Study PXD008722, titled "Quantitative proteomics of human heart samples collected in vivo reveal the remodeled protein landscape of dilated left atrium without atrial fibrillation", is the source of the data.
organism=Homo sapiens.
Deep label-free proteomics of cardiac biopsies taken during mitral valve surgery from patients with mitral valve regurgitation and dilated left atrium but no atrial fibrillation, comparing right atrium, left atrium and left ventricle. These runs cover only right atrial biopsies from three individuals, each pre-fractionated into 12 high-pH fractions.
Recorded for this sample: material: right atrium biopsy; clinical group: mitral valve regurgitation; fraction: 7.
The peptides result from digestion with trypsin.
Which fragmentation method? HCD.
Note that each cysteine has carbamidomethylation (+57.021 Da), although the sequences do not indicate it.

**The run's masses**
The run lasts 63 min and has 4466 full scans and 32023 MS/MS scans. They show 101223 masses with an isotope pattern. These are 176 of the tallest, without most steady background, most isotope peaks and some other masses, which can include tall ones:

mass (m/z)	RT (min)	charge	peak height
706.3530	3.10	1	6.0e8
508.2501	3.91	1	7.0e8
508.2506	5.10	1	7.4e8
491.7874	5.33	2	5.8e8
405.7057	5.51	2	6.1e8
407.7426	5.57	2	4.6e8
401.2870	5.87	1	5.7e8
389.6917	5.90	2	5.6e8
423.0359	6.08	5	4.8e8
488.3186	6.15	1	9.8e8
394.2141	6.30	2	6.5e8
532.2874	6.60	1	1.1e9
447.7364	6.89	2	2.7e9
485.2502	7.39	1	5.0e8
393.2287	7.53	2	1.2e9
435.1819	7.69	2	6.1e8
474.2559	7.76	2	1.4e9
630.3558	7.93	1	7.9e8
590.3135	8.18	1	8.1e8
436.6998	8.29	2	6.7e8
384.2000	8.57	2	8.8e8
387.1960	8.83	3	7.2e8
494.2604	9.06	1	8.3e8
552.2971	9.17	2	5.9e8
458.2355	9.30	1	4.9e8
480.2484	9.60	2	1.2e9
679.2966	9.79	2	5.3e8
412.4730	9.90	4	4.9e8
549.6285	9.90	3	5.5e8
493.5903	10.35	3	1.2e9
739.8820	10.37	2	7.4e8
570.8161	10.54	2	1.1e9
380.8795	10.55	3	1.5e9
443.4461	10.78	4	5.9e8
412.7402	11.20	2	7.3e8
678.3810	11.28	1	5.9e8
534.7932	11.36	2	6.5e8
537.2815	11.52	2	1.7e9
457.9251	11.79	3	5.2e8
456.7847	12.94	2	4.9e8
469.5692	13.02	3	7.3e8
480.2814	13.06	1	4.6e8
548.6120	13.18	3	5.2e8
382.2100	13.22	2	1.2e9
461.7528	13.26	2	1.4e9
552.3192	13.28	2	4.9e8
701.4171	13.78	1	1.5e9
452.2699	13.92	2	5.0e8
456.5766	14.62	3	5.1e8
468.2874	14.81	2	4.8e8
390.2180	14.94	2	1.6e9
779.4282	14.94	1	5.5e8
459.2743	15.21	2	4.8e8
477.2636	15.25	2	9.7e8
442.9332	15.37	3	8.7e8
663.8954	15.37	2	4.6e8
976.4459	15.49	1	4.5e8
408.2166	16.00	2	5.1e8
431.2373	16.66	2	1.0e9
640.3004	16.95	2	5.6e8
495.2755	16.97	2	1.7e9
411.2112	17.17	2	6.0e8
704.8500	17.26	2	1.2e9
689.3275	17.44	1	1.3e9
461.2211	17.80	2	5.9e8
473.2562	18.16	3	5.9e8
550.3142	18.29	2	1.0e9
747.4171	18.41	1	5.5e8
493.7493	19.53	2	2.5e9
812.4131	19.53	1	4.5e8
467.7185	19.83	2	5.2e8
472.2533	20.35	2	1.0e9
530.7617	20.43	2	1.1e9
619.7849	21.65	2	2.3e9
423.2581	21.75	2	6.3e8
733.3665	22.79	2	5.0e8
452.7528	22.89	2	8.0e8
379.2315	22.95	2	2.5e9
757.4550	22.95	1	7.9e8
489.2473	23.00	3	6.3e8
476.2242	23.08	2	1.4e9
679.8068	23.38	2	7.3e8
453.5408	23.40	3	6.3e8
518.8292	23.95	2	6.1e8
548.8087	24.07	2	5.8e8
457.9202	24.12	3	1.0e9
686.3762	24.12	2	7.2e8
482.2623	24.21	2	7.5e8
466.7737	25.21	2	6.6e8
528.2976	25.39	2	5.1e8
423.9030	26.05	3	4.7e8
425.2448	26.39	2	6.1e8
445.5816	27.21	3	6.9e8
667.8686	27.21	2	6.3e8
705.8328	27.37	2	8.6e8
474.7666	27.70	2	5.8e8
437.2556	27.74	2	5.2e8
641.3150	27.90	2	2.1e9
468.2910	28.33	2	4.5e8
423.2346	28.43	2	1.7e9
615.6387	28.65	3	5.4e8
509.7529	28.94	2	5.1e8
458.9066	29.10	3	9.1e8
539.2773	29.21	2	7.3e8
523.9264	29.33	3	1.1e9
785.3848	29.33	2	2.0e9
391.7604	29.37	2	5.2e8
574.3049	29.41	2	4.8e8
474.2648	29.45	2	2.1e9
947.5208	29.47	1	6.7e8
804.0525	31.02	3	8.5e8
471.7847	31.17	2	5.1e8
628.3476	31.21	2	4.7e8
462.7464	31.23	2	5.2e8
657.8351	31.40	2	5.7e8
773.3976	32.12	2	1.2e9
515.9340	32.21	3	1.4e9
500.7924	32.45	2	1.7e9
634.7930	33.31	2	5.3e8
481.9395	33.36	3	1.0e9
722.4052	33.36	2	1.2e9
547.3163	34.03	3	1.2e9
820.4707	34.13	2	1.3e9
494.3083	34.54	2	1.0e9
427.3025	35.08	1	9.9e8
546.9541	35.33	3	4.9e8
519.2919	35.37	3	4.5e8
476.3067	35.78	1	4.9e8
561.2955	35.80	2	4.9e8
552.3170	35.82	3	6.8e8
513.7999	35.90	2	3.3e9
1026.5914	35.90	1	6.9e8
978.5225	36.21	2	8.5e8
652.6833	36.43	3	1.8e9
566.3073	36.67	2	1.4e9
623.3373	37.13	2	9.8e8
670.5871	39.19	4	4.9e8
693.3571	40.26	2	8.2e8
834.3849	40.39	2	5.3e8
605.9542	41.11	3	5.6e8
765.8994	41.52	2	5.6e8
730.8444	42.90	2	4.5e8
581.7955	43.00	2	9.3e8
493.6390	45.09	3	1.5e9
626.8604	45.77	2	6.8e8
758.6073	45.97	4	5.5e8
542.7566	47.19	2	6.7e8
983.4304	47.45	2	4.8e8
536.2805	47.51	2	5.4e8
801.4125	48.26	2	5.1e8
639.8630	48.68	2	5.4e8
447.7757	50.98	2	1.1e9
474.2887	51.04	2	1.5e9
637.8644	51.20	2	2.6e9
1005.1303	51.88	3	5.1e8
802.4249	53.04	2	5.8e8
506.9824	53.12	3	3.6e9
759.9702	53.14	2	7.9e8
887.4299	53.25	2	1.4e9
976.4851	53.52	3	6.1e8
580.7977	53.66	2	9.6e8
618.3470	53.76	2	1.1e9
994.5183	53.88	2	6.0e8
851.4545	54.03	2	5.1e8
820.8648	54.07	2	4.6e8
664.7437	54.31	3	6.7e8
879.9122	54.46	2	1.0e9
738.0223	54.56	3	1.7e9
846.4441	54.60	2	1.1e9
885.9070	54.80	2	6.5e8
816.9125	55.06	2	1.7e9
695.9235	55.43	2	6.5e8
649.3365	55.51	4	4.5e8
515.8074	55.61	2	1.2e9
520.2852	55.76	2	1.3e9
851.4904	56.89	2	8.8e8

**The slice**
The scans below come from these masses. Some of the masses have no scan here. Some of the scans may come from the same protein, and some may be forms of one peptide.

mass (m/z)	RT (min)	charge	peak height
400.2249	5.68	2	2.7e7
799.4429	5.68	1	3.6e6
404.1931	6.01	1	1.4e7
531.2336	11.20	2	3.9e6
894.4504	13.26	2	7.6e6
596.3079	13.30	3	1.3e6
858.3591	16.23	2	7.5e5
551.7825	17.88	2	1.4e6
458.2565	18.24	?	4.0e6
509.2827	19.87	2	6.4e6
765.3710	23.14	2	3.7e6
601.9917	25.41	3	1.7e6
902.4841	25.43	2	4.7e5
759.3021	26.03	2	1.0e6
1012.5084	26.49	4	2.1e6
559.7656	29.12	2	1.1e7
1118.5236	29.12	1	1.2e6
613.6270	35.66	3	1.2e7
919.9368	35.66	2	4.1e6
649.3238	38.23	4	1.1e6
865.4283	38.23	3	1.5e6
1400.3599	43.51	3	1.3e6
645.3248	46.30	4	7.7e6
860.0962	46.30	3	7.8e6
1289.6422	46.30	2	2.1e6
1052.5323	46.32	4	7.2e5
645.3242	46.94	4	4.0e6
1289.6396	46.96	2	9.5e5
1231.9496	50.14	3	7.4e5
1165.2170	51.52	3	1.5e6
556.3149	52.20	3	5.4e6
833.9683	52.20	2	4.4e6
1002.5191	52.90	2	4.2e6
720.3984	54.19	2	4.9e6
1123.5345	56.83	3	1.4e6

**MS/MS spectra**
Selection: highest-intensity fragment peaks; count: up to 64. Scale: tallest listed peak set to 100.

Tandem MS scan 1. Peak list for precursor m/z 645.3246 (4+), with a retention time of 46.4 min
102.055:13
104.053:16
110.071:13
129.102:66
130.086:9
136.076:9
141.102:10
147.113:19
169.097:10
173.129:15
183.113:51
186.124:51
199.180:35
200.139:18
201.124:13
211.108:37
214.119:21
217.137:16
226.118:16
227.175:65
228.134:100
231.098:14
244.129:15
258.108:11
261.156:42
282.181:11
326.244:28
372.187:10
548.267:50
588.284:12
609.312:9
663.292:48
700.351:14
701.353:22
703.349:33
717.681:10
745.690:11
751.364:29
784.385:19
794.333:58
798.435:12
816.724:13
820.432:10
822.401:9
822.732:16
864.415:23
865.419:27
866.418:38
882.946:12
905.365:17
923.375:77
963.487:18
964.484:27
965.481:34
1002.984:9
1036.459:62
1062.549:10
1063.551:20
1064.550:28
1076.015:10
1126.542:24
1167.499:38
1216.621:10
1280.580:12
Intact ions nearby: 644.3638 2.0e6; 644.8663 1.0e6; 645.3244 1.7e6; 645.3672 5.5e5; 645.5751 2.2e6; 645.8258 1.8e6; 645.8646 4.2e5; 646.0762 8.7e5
Assignment: LNVTEQEKIDKLMIEMDGTENK, secure
Source protein: Alpha-enolase (ENO1, P06733)
Marked peaks: {"y1": 147.113, "y2": 261.156, "y5": 548.267, "y6": 663.292, "y7": 794.333, "y8": 923.375, "y9": 1036.459, "y10": 1167.499, "y11": 1280.580, "y15++": 882.946, "y18++": 1076.015, "y18+++": 717.681, "y19++": 1126.542, "y19+++": 751.364, "y20+++": 784.385, "y21+++": 822.401, "b2": 228.134, "y1-H2O": 129.102, "y1-NH3": 130.086, "y2-NH3": 244.129, "y3-H2O": 372.187, "y8-H2O": 905.365, "y17-NH3++": 1002.984, "b2-NH3": 211.108, "a2": 200.139, "VT-CO internal": 173.129, "VT-H2O internal": 183.113, "NV-CO internal": 186.124, "VT internal": 201.124, "NV internal": 214.119, "TE internal": 231.098, "EQ internal": 258.108, "immonium E": 102.055, "immonium M": 104.053, "y21+++ 13C": 822.732}

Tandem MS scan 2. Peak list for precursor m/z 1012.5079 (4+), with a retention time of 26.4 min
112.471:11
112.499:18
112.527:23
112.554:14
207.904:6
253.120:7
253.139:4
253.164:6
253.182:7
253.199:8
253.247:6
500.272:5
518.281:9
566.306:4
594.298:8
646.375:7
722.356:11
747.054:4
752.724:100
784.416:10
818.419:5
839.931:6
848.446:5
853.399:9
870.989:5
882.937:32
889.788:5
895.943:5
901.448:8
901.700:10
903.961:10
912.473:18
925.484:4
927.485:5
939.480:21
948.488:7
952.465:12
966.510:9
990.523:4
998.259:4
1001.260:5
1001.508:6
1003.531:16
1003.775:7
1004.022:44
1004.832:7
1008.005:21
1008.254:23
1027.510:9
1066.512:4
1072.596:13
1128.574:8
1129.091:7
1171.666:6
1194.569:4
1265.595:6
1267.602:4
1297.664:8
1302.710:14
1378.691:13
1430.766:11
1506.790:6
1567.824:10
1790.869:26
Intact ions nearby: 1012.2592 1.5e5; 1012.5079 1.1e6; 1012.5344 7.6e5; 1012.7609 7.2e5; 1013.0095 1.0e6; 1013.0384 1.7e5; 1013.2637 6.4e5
Assignment: no reliable match

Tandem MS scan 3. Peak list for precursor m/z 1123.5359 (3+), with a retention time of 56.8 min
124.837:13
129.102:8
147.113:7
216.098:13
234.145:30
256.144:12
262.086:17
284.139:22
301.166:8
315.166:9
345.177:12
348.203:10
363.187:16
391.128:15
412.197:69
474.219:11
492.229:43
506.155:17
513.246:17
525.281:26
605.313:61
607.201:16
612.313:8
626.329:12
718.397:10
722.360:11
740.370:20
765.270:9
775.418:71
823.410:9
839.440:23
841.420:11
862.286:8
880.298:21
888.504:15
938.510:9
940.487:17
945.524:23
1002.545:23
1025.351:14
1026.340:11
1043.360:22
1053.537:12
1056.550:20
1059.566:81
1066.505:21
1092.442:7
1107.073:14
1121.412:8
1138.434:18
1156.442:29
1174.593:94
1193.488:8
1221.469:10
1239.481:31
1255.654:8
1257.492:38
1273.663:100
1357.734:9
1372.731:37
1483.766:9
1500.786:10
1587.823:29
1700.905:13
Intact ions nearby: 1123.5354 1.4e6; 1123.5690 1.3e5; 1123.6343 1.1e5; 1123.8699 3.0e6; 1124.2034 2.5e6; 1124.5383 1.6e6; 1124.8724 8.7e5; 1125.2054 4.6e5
Assignment: M[+15.9949]NEDTGTDYITPWQLSQVVDGGGIGIIEESK, secure
Source protein: Prostaglandin reductase 2 (PTGR2, Q8N8N7)
Marked peaks: {"y1": 147.113, "y2": 234.145, "y3": 363.187, "y4": 492.229, "y5": 605.313, "y6": 718.397, "y7": 775.418, "y8": 888.504, "y9": 945.524, "y10": 1002.545, "y11": 1059.566, "y12": 1174.593, "y13": 1273.663, "y14": 1372.731, "y15": 1500.786, "y16": 1587.823, "y17": 1700.905, "y20++": 1056.550, "y21++": 1107.073, "b2": 262.086, "b3": 391.128, "b4": 506.155, "b5": 607.201, "b7": 765.270, "b8": 880.298, "b9": 1043.360, "b10": 1156.442, "b11": 1257.492, "y1-H2O": 129.102, "y3-H2O": 345.177, "y4-H2O": 474.219, "y13-H2O": 1255.654, "y15-NH3": 1483.766, "b8-H2O": 862.286, "b9-H2O": 1025.351, "b9-NH3": 1026.340, "b10-CH4SO": 1092.442, "b10-H2O": 1138.434, "b11-CH4SO": 1193.488, "b11-H2O": 1239.481, "SQ internal": 216.098, "PW-CO internal": 256.144, "PW internal": 284.139, "SQV internal": 315.166, "PWQ internal": 412.197, "TPWQ internal": 513.246, "PWQL internal": 525.281, "PWQLS internal": 612.313, "PWQLSQ internal": 740.370}

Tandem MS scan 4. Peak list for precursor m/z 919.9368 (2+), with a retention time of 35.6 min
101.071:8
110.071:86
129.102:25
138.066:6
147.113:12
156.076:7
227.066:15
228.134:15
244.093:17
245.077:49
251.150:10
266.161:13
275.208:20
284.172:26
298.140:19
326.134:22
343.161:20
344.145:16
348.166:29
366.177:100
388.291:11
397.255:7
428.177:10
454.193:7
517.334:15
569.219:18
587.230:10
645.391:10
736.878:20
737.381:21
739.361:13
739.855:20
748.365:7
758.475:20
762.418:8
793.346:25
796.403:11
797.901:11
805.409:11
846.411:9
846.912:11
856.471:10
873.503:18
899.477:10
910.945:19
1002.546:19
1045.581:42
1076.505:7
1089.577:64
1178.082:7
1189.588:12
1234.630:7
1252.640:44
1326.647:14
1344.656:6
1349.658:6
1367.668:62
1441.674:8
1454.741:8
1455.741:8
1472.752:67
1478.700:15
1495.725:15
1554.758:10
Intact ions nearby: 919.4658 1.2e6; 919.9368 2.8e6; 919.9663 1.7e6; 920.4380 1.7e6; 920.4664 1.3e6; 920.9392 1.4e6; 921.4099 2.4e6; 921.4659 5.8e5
Assignment: EDVQDYSEDLQEIKK, secure
Source protein: Mitochondrial proton/calcium exchanger protein (LETM1, O95202)
Marked peaks: {"y1": 147.113, "y2": 275.208, "y3": 388.291, "y4": 517.334, "y5": 645.391, "y6": 758.475, "y7": 873.503, "y8": 1002.546, "y9": 1089.577, "y10": 1252.640, "y11": 1367.668, "y12": 1495.725, "y12++": 748.365, "y13++": 797.901, "b2": 245.077, "b3": 344.145, "b5": 587.230, "y1-H2O": 129.102, "y7-NH3": 856.471, "y10-H2O": 1234.630, "y11-H2O": 1349.658, "y12-NH3": 1478.700, "y12-H2O++": 739.361, "y12-NH3++": 739.855, "y14-H2O++": 846.411, "b2-H2O": 227.066, "b3-H2O": 326.134, "b4-H2O": 454.193, "b5-H2O": 569.219, "VQ internal": 228.134, "QD internal": 244.093, "DVQ internal": 343.161, "immonium Q": 101.071, "y14-H2O++ 13C": 846.912}

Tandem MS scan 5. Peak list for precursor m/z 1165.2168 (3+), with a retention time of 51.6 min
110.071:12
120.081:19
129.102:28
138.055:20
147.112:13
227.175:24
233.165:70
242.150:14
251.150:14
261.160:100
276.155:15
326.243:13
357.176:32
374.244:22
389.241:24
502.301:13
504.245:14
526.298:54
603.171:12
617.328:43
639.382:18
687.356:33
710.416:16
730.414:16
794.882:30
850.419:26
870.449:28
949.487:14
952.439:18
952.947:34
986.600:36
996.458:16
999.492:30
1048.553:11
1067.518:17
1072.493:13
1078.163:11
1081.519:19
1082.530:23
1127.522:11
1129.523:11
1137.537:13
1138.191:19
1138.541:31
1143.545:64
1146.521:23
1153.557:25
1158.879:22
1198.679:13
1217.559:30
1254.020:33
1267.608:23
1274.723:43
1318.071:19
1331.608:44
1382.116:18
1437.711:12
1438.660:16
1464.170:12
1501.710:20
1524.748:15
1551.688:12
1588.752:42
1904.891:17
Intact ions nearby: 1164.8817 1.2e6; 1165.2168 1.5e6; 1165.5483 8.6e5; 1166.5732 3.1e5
Assignment: IFLQDIKKPDCDDWESGLNAM[+15.9949]ECALHLEK picked at isotope +2, secure
Source protein: Ferritin heavy chain (FTH1, P02794)
Marked peaks: {"y1": 147.112, "y2": 276.155, "y3": 389.241, "y4": 526.298, "y5": 639.382, "y6": 710.416, "y7": 870.449, "y8": 999.492, "y9": 1146.521, "y10": 1217.559, "y11": 1331.608, "y13": 1501.710, "b2": 261.160, "b3": 374.244, "b4": 502.301, "b5": 617.328, "b6": 730.414, "b8": 986.600, "b10": 1198.679, "b13": 1588.752, "b13++": 794.882, "b15++": 952.439, "y1-H2O": 129.102, "y9-CH4SO": 1082.530, "y10-CH4SO": 1153.557, "y11-CH4SO": 1267.608, "y13-CH4SO": 1437.711, "y14-CH4SO": 1524.748, "b18-NH3++": 1072.493, "a2": 233.165, "p-NH3+++": 1158.879, "LQ internal": 242.150, "LH internal": 251.150, "LQD internal": 357.176, "FLQD internal": 504.245, "PDCDD internal": 603.171, "immonium H": 110.071, "immonium F": 120.081, "b15++ 13C": 952.947}

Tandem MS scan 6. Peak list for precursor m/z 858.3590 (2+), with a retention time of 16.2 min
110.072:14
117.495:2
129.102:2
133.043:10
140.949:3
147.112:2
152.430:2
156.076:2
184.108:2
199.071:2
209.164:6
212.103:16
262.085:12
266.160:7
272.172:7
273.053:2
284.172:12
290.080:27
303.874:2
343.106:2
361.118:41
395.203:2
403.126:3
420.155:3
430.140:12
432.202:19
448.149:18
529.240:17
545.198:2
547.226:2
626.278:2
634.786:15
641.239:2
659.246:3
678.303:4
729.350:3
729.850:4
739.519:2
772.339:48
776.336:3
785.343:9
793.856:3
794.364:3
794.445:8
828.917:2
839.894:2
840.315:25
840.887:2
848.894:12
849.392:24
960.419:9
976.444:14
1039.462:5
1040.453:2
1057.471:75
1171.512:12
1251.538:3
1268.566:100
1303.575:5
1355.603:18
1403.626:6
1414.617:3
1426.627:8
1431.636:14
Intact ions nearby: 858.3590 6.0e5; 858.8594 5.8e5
Assignment: CEASPNPTSPQDCPR, secure
Source protein: Plexin-D1 (PLXND1, Q9Y4D7)
Marked peaks: {"y2": 272.172, "y3": 432.202, "y4": 547.226, "y6": 772.339, "y8": 960.419, "y9": 1057.471, "y9++": 529.240, "y10": 1171.512, "y11": 1268.566, "y11++": 634.786, "y12": 1355.603, "y12++": 678.303, "y13": 1426.627, "b2": 290.080, "b3": 361.118, "b4": 448.149, "b5": 545.198, "b6": 659.246, "y9-H2O": 1039.462, "y9-NH3": 1040.453, "y11-NH3": 1251.538, "y11-NH3++": 626.278, "b3-H2O": 343.106, "b4-H2O": 430.140, "b6-H2O": 641.239, "b8-NH3": 840.315, "a1": 133.043, "a2": 262.085, "a4": 420.155, "PN-CO internal": 184.108, "PN internal": 212.103}

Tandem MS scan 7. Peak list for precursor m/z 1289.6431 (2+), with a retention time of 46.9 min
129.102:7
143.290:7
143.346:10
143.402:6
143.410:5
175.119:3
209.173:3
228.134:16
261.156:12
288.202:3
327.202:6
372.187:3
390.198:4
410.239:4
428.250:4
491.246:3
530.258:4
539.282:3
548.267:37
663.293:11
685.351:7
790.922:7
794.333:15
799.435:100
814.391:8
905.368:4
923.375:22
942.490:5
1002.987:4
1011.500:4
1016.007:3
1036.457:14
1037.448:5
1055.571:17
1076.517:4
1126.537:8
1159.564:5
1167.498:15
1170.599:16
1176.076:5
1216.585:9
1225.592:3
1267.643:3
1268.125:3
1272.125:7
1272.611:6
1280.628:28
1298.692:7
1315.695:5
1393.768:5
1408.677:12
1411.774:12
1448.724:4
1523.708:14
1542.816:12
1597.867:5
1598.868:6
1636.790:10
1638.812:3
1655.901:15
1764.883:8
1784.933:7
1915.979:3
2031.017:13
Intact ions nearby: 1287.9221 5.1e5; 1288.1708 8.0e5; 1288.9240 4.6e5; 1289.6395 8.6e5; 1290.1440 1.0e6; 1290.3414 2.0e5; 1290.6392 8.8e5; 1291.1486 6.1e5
The same neutral mass as scan 1, in a different charge state and at about the same time. The peaks in common include that scan's y2, y5, y6, y7, y8, y9, y10 and y19++.
Assignment: LNVTEQEKIDKLMIEMDGTENK, secure
Source protein: Alpha-enolase (ENO1, P06733)
Marked peaks: {"y2": 261.156, "y3": 390.198, "y4": 491.246, "y5": 548.267, "y6": 663.293, "y7": 794.333, "y8": 923.375, "y9": 1036.457, "y10": 1167.498, "y12": 1408.677, "y13": 1523.708, "y14": 1636.790, "y15": 1764.883, "y17++": 1011.500, "y19++": 1126.537, "y20++": 1176.076, "b2": 228.134, "b3": 327.202, "b4": 428.250, "b6": 685.351, "b7": 814.391, "b8": 942.490, "b9": 1055.571, "b10": 1170.599, "b11": 1298.692, "b12": 1411.774, "b13": 1542.816, "b14": 1655.901, "b15": 1784.933, "b16": 1915.979, "b17": 2031.017, "b17++": 1016.007, "b20++": 1159.564, "b21++": 1216.585, "y1-H2O": 129.102, "y3-H2O": 372.187, "y5-H2O": 530.258, "y8-H2O": 905.368, "y17-NH3++": 1002.987, "b4-H2O": 410.239, "b5-H2O": 539.282, "b12-H2O": 1393.768, "p-H2O++": 1280.628}

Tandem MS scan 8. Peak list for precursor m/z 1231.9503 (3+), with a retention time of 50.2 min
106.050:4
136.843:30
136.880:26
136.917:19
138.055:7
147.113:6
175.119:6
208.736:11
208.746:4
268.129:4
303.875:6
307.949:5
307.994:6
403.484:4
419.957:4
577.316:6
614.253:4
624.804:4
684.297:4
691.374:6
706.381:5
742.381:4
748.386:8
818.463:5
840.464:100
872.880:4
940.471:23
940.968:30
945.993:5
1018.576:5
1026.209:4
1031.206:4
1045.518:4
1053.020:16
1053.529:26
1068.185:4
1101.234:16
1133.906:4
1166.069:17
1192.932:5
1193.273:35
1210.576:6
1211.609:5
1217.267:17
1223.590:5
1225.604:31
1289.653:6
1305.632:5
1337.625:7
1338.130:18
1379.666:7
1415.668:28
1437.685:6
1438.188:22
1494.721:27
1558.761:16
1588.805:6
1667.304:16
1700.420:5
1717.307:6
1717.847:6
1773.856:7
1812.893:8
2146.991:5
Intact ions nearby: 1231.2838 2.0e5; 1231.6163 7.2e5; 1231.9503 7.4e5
Assignment: DFEPERVVAAPQRPGTEPQPEMPDTVLQSETLK picked at isotope +2, probable
Source protein: Mitochondrial proton/calcium exchanger protein (LETM1, O95202)
Marked peaks: {"y1": 147.113, "y5": 577.316, "y7": 818.463, "y9": 1018.576, "y16": 1812.893, "y23++": 1289.653, "y32+++": 1192.932, "b11": 1211.609, "b13++": 748.386, "b17++": 940.471, "b19++": 1053.020, "b21++": 1166.069, "b24++": 1337.625, "b26++": 1437.685, "b25-NH3++": 1379.666, "p-NH3+++": 1225.604, "b17++ 13C": 940.968, "b19++ 13C": 1053.529, "y32+++ 13C": 1193.273, "b24++ 13C": 1338.130, "b26++ 13C": 1438.188}

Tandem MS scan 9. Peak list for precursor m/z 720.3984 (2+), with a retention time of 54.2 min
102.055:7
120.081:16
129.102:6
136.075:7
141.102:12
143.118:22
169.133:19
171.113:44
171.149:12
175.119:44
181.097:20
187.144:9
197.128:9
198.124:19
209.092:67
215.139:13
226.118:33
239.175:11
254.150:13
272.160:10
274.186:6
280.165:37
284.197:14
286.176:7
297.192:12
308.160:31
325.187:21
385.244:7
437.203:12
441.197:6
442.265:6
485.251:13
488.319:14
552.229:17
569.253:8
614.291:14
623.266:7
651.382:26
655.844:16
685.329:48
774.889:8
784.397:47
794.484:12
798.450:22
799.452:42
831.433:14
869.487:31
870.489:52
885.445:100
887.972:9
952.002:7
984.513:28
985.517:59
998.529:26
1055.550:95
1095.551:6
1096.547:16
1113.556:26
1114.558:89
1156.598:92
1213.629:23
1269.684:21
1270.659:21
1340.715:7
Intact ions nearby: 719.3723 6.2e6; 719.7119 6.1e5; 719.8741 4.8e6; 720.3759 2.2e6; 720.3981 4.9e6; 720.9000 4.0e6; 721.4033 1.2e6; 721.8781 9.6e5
Assignment: VALTGLTVAEYFR, secure
Source protein: ATP synthase F(1) complex subunit beta, mitochondrial (ATP5F1B, P06576)
Marked peaks: {"y1": 175.119, "y3": 485.251, "y4": 614.291, "y5": 685.329, "y6": 784.397, "y7": 885.445, "y8": 998.529, "y9": 1055.550, "y10": 1156.598, "y11": 1269.684, "y12": 1340.715, "b2": 171.113, "b3": 284.197, "b4": 385.244, "b5": 442.265, "a2": 143.118, "LTG-H2O internal": 254.150, "LTG internal": 272.160, "ALT internal": 286.176, "immonium E": 102.055, "immonium F": 120.081, "immonium Y": 136.075}

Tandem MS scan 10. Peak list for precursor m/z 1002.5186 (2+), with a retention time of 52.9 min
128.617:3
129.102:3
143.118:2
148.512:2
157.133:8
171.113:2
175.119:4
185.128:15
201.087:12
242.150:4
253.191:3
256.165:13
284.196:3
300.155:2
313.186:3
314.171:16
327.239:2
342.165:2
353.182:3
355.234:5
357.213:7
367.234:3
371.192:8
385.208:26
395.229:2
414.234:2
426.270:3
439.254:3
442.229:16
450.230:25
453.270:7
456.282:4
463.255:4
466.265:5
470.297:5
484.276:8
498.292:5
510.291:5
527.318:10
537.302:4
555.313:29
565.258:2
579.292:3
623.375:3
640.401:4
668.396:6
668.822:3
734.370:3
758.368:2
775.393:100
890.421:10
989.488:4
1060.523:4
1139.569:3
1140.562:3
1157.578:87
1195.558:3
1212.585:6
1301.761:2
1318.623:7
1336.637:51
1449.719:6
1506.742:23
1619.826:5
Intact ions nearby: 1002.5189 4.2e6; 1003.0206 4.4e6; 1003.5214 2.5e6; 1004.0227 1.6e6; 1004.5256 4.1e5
Assignment: not identified

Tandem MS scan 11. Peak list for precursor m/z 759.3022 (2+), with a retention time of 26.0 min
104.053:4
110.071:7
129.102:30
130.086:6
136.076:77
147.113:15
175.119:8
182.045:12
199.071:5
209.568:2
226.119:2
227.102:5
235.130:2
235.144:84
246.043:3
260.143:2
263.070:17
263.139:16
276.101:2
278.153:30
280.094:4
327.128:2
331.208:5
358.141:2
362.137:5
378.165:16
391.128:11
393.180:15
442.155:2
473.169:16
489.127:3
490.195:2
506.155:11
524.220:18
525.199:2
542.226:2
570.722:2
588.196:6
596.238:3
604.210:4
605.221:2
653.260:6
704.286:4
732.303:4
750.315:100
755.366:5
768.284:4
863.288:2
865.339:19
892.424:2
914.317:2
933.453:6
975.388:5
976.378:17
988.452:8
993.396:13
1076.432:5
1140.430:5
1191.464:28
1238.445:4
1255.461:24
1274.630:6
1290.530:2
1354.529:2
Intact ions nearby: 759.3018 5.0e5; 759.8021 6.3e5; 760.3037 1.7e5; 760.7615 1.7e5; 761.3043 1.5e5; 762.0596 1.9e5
Assignment: YVN[+0.9840]M[+15.9949]QDPEMDMK, secure
Source protein: NADH dehydrogenase [ubiquinone] iron-sulfur protein 8, mitochondrial (NDUFS8, O00217)
Marked peaks: {"y1": 147.113, "y2": 278.153, "y3": 393.180, "y4": 524.220, "y6": 750.315, "y8": 993.396, "y9": 1140.430, "y9++": 570.722, "y10": 1255.461, "y11": 1354.529, "b2": 263.139, "b3": 378.165, "b4": 525.199, "b5": 653.260, "b6": 768.284, "b7": 865.339, "y1-H2O": 129.102, "y1-NH3": 130.086, "y2-H2O": 260.143, "y6-H2O": 732.303, "y8-H2O": 975.388, "y9-CH4SO": 1076.432, "y10-CH4SO": 1191.464, "y10-NH3": 1238.445, "y11-CH4SO": 1290.530, "b6-CH4SO": 704.286, "b8-H2O": 976.378, "a2": 235.144, "PE internal": 227.102, "N[+0.9840]M[+15.9949] internal": 263.070, "M[+15.9949]Q internal": 276.101, "PEM internal": 358.141, "VN[+0.9840]M[+15.9949] internal": 362.137, "N[+0.9840]M[+15.9949]Q internal": 391.128, "DPEM internal": 473.169, "VN[+0.9840]M[+15.9949]Q internal": 490.195, "N[+0.9840]M[+15.9949]QD internal": 506.155, "PEMDM internal": 604.210, "immonium M": 104.053, "immonium Y": 136.076}

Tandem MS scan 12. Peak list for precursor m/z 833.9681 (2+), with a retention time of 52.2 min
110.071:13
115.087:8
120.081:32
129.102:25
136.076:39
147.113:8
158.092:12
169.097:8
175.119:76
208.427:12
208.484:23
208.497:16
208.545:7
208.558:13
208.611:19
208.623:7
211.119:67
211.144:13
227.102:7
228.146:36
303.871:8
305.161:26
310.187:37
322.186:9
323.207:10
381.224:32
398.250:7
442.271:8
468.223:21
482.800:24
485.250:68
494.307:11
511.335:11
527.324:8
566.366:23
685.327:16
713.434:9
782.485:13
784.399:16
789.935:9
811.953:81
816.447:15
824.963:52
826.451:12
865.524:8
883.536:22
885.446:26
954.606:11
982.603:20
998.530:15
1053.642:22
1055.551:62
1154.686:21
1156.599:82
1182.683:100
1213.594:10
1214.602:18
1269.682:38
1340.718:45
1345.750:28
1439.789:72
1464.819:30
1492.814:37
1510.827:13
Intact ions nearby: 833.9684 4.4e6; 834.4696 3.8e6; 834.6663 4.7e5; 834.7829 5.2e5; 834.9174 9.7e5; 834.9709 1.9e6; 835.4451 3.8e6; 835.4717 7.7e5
Compared with scan 9, the neutral mass is about 227.14 Da heavier. The peaks in common include scan 9's y5, y6, y7, y8, y9, y10, y11 and y12. Moved by the same mass: scan 9's b2 to 398.250 (b4 here), b3 to 511.335 (b5 here).
Assignment: ARVALTGLTVAEYFR, secure
Source protein: ATP synthase F(1) complex subunit beta, mitochondrial (ATP5F1B, P06576)
Marked peaks: {"y1": 175.119, "y2": 322.186, "y3": 485.250, "y5": 685.327, "y6": 784.399, "y7": 885.446, "y8": 998.530, "y9": 1055.551, "y10": 1156.599, "y11": 1269.682, "y12": 1340.718, "y13": 1439.789, "b2": 228.146, "b4": 398.250, "b5": 511.335, "b8": 782.485, "b9": 883.536, "b9++": 442.271, "b10": 982.603, "b11": 1053.642, "b11++": 527.324, "b12": 1182.683, "b13": 1345.750, "b14": 1492.814, "y1-NH3": 158.092, "y2-NH3": 305.161, "y3-NH3": 468.223, "y14-NH3++": 789.935, "b2-NH3": 211.119, "b3-NH3": 310.187, "b4-NH3": 381.224, "b5-NH3": 494.307, "b9-H2O": 865.524, "b10-H2O++": 482.800, "a10": 954.606, "a12": 1154.686, "a14": 1464.819, "p-H2O++": 824.963, "immonium F": 120.081, "immonium Y": 136.076}

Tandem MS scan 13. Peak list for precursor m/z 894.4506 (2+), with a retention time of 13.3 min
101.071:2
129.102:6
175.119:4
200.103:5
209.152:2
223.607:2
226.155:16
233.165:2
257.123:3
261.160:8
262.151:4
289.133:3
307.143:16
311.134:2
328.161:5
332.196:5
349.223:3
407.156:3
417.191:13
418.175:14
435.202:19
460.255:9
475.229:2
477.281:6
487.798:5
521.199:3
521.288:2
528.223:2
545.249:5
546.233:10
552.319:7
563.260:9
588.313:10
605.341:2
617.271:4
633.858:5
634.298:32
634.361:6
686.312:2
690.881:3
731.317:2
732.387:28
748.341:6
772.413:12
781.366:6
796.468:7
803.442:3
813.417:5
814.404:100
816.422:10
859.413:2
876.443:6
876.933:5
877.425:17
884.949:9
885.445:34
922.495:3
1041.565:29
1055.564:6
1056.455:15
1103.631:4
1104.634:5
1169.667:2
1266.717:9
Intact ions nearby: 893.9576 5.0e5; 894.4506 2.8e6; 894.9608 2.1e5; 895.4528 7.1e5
Assignment: Q[+0.9840]DYNPKPKPSNEITR, favoured; QDYNPKPKPSNEITR picked at isotope +1, outside chance
Source protein: Cordon-bleu protein-like 1 (COBLL1, Q53SF7)
Marked peaks (top candidate): {"y1": 175.119, "y7": 816.422, "y9": 1041.565, "y9++": 521.288, "y10": 1169.667, "y11": 1266.717, "y11++": 633.858, "y12++": 690.881, "y13++": 772.413, "p-H2O++": 885.445, "y11++ 13C": 634.361}

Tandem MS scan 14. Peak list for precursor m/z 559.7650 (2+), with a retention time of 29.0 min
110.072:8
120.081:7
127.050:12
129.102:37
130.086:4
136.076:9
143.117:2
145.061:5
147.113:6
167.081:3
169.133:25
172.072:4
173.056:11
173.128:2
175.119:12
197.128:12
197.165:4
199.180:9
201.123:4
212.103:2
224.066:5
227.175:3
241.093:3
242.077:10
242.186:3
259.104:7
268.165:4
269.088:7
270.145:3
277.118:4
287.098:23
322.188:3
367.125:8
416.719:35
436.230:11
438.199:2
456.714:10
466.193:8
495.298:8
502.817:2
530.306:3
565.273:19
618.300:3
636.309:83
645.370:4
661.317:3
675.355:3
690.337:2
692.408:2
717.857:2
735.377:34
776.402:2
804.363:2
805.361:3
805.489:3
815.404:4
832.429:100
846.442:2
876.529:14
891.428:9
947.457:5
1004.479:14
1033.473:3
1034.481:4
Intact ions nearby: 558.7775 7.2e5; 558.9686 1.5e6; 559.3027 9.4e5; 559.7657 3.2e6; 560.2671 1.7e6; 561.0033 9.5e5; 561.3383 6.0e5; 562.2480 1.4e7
Assignment: NGN[+0.9840]PVAENFR, secure
Source protein: Prostaglandin reductase 2 (PTGR2, Q8N8N7)
Marked peaks: {"y1": 175.119, "y2": 322.188, "y3": 436.230, "y4": 565.273, "y5": 636.309, "y6": 735.377, "y7": 832.429, "y7++": 416.719, "y8": 947.457, "y9": 1004.479, "b2": 172.072, "b3": 287.098, "y5-H2O": 618.300, "y7-NH3": 815.404, "b3-H2O": 269.088, "b4-NH3": 367.125, "b5-NH3": 466.193, "a3": 259.104, "GN[+0.9840]-CO internal": 145.061, "PV-CO internal": 169.133, "GN[+0.9840] internal": 173.056, "PV internal": 197.128, "PVA internal": 268.165, "immonium F": 120.081}

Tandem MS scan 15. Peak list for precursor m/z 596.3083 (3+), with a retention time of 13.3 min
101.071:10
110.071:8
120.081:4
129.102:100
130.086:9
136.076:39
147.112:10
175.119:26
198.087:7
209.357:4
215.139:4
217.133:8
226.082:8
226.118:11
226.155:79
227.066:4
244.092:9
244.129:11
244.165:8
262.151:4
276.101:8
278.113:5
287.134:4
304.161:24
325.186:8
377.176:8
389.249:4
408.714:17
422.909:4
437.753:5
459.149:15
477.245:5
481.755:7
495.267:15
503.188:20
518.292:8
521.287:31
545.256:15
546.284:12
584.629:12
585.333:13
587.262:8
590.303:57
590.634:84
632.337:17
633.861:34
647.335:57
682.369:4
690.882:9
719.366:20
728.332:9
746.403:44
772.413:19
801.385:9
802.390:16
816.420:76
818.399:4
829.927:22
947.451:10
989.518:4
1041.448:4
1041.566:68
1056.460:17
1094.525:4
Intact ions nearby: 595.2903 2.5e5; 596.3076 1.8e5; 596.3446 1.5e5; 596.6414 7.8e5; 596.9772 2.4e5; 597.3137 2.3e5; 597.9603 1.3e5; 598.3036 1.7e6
Assignment: QDYNPKPKPSNEITR, secure
Source protein: Cordon-bleu protein-like 1 (COBLL1, Q53SF7)
Marked peaks: {"y1": 175.119, "y3": 389.249, "y4": 518.292, "y5": 632.337, "y6": 719.366, "y7": 816.420, "y7++": 408.714, "y9": 1041.566, "y9++": 521.287, "y10++": 585.333, "y11++": 633.861, "y12++": 690.882, "y13++": 772.413, "y14++": 829.927, "b2": 244.092, "y12-NH3++": 682.369, "b2-H2O": 226.082, "b2-NH3": 227.066, "b4-H2O": 503.188, "b6-H2O": 728.332, "b8-H2O++": 477.245, "a1": 101.071, "p-H2O+++": 590.303, "p-NH3+++": 590.634, "IT internal": 215.139, "PK internal": 226.155, "YN internal": 278.113, "immonium Y": 136.076}

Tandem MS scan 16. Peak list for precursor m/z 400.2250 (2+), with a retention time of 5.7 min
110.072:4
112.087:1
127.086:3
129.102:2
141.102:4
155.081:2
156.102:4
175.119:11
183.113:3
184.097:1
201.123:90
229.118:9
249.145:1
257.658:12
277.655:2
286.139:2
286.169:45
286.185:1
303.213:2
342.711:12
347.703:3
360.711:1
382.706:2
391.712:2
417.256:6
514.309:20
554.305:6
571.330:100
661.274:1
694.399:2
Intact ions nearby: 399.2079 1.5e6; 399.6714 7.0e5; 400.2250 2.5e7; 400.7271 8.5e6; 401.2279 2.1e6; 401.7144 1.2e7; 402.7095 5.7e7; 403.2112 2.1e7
Assignment: DIGPNKR, secure
Source protein: Heat shock-related 70 kDa protein 2 (HSPA2, P54652)
Marked peaks: {"y1": 175.119, "y2": 303.213, "y3": 417.256, "y4": 514.309, "y4++": 257.658, "y5": 571.330, "y5++": 286.169, "y6++": 342.711, "b2": 229.118, "b3": 286.139, "y2-NH3": 286.185, "y4-NH3++": 249.145, "y5-NH3": 554.305, "y5-NH3++": 277.655, "a2": 201.123, "p-NH3++": 391.712, "GP-CO internal": 127.086, "GP internal": 155.081, "immonium R-NH3": 112.087}

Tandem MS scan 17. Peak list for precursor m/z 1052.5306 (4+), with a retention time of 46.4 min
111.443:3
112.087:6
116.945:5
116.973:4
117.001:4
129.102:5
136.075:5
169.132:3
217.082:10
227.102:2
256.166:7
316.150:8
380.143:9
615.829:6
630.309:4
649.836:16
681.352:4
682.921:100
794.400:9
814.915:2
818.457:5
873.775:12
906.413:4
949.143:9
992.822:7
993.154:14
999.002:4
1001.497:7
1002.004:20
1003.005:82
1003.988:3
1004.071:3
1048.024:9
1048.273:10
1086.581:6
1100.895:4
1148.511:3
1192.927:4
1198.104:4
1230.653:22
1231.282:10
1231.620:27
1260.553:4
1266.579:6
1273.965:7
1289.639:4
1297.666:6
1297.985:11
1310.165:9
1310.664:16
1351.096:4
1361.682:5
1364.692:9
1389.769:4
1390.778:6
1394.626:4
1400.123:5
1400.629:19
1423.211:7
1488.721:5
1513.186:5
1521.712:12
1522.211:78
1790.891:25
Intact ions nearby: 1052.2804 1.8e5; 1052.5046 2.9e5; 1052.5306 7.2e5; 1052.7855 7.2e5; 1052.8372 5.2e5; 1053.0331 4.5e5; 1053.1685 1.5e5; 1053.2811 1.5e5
Assignment: SEVAKDFEPERVVAAPQRPGTEPQPEMPDTVLQSETLK picked at isotope +1, probable
Source protein: Mitochondrial proton/calcium exchanger protein (LETM1, O95202)
Marked peaks: {"y7": 818.457, "y11": 1230.653, "y11++": 615.829, "y12": 1361.682, "y12++": 681.352, "y14++": 794.400, "y23++": 1289.639, "y30+++": 1100.895, "y32+++": 1192.927, "y33+++": 1231.282, "y34+++": 1273.965, "y35+++": 1297.666, "b2": 217.082, "b3": 316.150, "b6": 630.309, "b8": 906.413, "b15++": 814.915, "b24++": 1310.165, "b24+++": 873.775, "b26++": 1423.211, "b26+++": 949.143, "b27++": 1488.721, "b27+++": 992.822, "y1-H2O": 129.102, "p-NH3++++": 1048.024, "immonium R-NH3": 112.087, "b27+++ 13C": 993.154, "p-NH3++++ 13C": 1048.273, "y33+++ 13C": 1231.620, "b24++ 13C": 1310.664}

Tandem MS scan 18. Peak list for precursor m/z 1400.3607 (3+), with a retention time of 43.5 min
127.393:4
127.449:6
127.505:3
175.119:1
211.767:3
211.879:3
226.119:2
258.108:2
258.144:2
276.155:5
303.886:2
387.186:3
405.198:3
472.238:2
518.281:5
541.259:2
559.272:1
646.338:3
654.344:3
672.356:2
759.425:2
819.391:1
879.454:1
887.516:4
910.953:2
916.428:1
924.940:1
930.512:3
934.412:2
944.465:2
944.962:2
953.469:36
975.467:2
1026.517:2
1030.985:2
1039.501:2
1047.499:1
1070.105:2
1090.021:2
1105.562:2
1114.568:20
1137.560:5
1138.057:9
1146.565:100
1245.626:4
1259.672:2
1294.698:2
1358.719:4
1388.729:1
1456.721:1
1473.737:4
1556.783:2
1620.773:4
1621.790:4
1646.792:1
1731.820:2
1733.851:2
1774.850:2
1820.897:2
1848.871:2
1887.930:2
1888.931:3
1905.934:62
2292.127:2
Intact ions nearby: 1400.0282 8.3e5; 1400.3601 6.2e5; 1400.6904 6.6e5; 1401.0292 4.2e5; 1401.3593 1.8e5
Assignment: LFACEEHPSHKAVWNVLGNLSEIQGEVLSFDGNRTDK picked at isotope +2, uncertain
Source protein: BAG family molecular chaperone regulator 5 (BAG5, Q9UL15), if the peptide is right
Marked peaks: {"y9": 1039.501, "y20++": 1090.021, "y21": 2292.127, "y21++": 1146.565, "b16": 1905.934, "b16++": 953.469, "b26++": 1473.737, "y6-H2O": 672.356, "y21-H2O++": 1137.560, "y21-NH3++": 1138.057, "b16-H2O": 1887.930, "b16-NH3": 1888.931, "b16-H2O++": 944.465, "b16-NH3++": 944.962}

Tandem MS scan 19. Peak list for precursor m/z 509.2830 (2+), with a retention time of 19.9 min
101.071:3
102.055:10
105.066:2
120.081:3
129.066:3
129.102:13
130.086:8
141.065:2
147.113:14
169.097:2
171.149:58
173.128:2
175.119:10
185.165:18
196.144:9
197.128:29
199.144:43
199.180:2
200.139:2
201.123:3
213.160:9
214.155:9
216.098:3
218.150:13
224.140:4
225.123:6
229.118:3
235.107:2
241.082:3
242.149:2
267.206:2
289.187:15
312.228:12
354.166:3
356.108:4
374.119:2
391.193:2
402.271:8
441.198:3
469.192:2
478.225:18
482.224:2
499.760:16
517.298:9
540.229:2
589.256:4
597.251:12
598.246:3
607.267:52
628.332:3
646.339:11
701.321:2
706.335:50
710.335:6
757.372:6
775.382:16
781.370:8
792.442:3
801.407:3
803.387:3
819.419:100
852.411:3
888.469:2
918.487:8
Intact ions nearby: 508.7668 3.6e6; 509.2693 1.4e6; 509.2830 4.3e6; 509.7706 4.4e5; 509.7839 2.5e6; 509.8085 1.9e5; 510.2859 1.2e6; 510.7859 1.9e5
Assignment: VVLVESSER, secure
Source protein: Protoporphyrinogen oxidase (PPOX, P50336)
Marked peaks: {"y1": 175.119, "y3": 391.193, "y4": 478.225, "y5": 607.267, "y6": 706.335, "y7": 819.419, "y8": 918.487, "b2": 199.144, "b3": 312.228, "y5-H2O": 589.256, "y7-H2O": 801.407, "a2": 171.149, "VL-CO internal": 185.165, "VE-CO internal": 201.123, "VL internal": 213.160, "VE internal": 229.118, "immonium E": 102.055}
Probably co-isolated: QLEEDIAAK (2+), giving y1 147.113, y2 218.150, b2 242.149, y3 289.187, y4 402.271, y5 517.298, y6 646.339, y7 775.382, y8 888.469

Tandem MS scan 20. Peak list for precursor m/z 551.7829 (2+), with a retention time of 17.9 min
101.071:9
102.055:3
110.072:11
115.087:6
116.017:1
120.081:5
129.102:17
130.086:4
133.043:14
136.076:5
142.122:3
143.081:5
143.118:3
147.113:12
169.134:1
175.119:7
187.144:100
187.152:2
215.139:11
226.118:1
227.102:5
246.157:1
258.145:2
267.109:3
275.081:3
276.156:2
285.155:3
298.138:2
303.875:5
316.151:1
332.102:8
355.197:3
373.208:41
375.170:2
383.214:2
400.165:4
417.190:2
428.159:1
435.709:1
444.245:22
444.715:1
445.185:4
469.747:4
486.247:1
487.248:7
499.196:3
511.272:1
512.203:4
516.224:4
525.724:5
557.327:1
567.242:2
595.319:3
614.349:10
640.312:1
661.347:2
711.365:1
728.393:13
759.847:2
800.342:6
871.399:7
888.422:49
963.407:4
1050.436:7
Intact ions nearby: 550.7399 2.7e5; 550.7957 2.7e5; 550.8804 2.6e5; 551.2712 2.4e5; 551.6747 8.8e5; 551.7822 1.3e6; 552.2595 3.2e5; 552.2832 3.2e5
Assignment: TICNGIAPEK, secure
Source protein: Bifunctional methylenetetrahydrofolate dehydrogenase/cyclohydrolase 2, mitochondrial (MTHFD2L, Q9H903)
Marked peaks: {"y1": 147.113, "y2": 276.156, "y3": 373.208, "y4": 444.245, "y5": 557.327, "y6": 614.349, "y7": 728.393, "y8": 888.422, "y8++": 444.715, "b2": 215.139, "b3": 375.170, "y1-H2O": 129.102, "y1-NH3": 130.086, "y2-H2O": 258.145, "y3-H2O": 355.197, "y7-NH3": 711.365, "y8-NH3": 871.399, "y8-H2O++": 435.709, "a2": 187.144, "PE internal": 227.102, "CN internal": 275.081, "NGI internal": 285.155, "APE internal": 298.138, "CNG internal": 332.102, "ICNG internal": 445.185, "immonium E": 102.055, "immonium C(cam)": 133.043}
Probably co-isolated: AASDLM[+15.9949]SYCEQHAR (3+), giving b2 143.081, y1 175.119, y2 246.157, y3 383.214, y4 511.272, y5 640.312, y6 800.342, y7 963.407, y8 1050.436

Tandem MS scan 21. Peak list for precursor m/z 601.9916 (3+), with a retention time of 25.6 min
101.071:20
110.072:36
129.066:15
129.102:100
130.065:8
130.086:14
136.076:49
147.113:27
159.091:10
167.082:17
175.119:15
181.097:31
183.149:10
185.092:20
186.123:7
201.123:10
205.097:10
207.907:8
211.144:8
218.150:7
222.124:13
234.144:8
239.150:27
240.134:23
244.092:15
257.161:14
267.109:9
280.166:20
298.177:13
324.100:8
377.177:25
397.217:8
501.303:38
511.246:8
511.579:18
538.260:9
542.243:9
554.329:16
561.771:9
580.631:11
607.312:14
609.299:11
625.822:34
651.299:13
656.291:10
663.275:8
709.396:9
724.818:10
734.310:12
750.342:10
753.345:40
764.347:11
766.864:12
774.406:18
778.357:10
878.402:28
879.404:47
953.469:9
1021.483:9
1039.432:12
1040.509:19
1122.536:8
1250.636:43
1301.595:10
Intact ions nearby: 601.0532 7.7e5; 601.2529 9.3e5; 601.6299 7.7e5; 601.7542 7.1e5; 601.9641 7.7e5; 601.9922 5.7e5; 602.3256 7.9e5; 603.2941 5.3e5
Assignment: KQPSLPLSEDAHPSVAK, secure
Source protein: BAG family molecular chaperone regulator 5 (BAG5, Q9UL15)
Marked peaks: {"y1": 147.113, "y2": 218.150, "y5": 501.303, "y7": 709.396, "y9": 953.469, "y10": 1040.509, "y12": 1250.636, "y12++": 625.822, "y15++": 774.406, "b2": 257.161, "b5": 554.329, "y1-H2O": 129.102, "y1-NH3": 130.086, "y2-NH3": 201.123, "b2-H2O": 239.150, "b2-NH3": 240.134, "PSL-H2O internal": 280.166, "PSL internal": 298.177, "PLSED internal": 542.243, "immonium Q": 101.071, "immonium H": 110.072}

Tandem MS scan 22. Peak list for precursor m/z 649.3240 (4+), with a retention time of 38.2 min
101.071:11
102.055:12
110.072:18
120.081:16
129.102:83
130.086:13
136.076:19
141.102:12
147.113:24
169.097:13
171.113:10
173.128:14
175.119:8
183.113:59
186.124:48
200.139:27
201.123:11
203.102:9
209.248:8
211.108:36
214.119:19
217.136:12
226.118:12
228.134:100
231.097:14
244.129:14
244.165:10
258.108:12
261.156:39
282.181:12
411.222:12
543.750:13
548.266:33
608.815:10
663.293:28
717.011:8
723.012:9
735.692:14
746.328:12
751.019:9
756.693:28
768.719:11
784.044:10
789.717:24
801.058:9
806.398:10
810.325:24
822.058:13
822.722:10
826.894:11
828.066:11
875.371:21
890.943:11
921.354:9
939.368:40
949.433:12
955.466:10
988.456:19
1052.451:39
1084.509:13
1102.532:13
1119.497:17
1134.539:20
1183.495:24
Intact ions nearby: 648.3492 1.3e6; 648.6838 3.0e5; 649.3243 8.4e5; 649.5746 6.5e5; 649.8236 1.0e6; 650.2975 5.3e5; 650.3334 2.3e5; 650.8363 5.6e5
Compared with scan 7, the neutral mass is about 16.00 Da heavier. Shared peaks include scan 7's b2, y2, y5 and y6. Shifted by that mass, divided by the ion's charge: scan 7's y7 to 810.325, y8 to 939.368, y9 to 1052.451, y10 to 1183.495, y19++ to 1134.539.
Assignment: LNVTEQEKIDKLMIEM[+15.9949]DGTENK, secure
Source protein: Alpha-enolase (ENO1, P06733)
Marked peaks: {"y1": 147.113, "y2": 261.156, "y5": 548.266, "y6": 663.293, "y7": 810.325, "y8": 939.368, "y9": 1052.451, "y10": 1183.495, "y14++": 826.894, "y15++": 890.943, "y16++": 955.466, "y18+++": 723.012, "y19++": 1134.539, "y19+++": 756.693, "y20+++": 789.717, "b2": 228.134, "b19+++": 735.692, "y1-H2O": 129.102, "y1-NH3": 130.086, "y2-NH3": 244.129, "y7-CH4SO": 746.328, "y8-CH4SO": 875.371, "y8-H2O": 921.354, "y9-CH4SO": 988.456, "y10-CH4SO": 1119.497, "y19-CH4SO++": 1102.532, "b2-NH3": 211.108, "b4-NH3": 411.222, "a2": 200.139, "VT-CO internal": 173.128, "VT-H2O internal": 183.113, "NV-CO internal": 186.124, "VT internal": 201.123, "TE-CO internal": 203.102, "NV internal": 214.119, "TE internal": 231.097, "EQ internal": 258.108, "immonium Q": 101.071, "immonium E": 102.055}

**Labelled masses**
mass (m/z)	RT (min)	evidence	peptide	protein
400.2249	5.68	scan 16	DIGPNKR	HSPA2
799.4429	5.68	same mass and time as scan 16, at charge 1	DIGPNKR	HSPA2
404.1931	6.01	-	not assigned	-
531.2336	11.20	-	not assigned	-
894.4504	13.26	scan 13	Q[+0.9840]DYNPKPKPSNEITR (uncertain)	COBLL1
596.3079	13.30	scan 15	QDYNPKPKPSNEITR	COBLL1
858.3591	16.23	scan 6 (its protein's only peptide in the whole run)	CEASPNPTSPQDCPR	PLXND1 (rests on one peptide)
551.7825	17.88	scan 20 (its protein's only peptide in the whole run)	TICNGIAPEK	MTHFD2L (rests on one peptide)
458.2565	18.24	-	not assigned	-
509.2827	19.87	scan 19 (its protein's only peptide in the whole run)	VVLVESSER	PPOX (rests on one peptide)
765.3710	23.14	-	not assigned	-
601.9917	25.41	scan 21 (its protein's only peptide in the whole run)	KQPSLPLSEDAHPSVAK	BAG5 (rests on one peptide)
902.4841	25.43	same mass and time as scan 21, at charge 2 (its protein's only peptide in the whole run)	KQPSLPLSEDAHPSVAK	BAG5 (rests on one peptide)
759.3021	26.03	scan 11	YVN[+0.9840]M[+15.9949]QDPEMDMK	NDUFS8
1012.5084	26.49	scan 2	not assigned	-
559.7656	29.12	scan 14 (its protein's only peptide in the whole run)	NGN[+0.9840]PVAENFR	PTGR2 (rests on one peptide)
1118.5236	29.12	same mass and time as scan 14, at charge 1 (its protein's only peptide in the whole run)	NGN[+0.9840]PVAENFR	PTGR2 (rests on one peptide)
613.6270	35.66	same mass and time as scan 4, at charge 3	EDVQDYSEDLQEIKK	LETM1
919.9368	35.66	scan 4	EDVQDYSEDLQEIKK	LETM1
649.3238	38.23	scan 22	LNVTEQEKIDKLMIEM[+15.9949]DGTENK	ENO1
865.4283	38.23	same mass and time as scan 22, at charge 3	LNVTEQEKIDKLMIEM[+15.9949]DGTENK	ENO1
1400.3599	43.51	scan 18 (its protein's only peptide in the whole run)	LFACEEHPSHKAVWNVLGNLSEIQGEVLSFDGNRTDK picked at isotope +2 (uncertain)	BAG5, if the peptide is right (rests on one peptide)
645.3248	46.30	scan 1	LNVTEQEKIDKLMIEMDGTENK	ENO1
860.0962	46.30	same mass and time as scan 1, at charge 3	LNVTEQEKIDKLMIEMDGTENK	ENO1
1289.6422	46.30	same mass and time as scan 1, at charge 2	LNVTEQEKIDKLMIEMDGTENK	ENO1
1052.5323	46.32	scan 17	SEVAKDFEPERVVAAPQRPGTEPQPEMPDTVLQSETLK picked at isotope +1	LETM1
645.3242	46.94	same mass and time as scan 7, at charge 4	LNVTEQEKIDKLMIEMDGTENK	ENO1
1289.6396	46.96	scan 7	LNVTEQEKIDKLMIEMDGTENK	ENO1
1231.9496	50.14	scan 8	DFEPERVVAAPQRPGTEPQPEMPDTVLQSETLK picked at isotope +2	LETM1
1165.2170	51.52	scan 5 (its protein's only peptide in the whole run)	IFLQDIKKPDCDDWESGLNAM[+15.9949]ECALHLEK picked at isotope +2	FTH1 (rests on one peptide)
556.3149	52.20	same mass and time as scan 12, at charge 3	ARVALTGLTVAEYFR	ATP5F1B
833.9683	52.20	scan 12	ARVALTGLTVAEYFR	ATP5F1B
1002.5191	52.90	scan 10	not assigned	-
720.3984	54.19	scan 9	VALTGLTVAEYFR	ATP5F1B
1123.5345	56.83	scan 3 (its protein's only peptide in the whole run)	M[+15.9949]NEDTGTDYITPWQLSQVVDGGGIGIIEESK	PTGR2 (rests on one peptide)

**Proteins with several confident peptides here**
- Scans 3 and 14: 2 peptides of Prostaglandin reductase 2 (PTGR2, Q8N8N7). These scans cover residues 15-24 and 56-86 of its 351 residues.
- Scans 4, 8 and 17: 3 peptides of Mitochondrial proton/calcium exchanger protein (LETM1, O95202). These scans cover residues 489-526 and 574-588 of its 739 residues.
- Scans 9 and 12: 2 peptides of ATP synthase F(1) complex subunit beta, mitochondrial (ATP5F1B, P06576). These scans cover residues 280-294 of its 529 residues.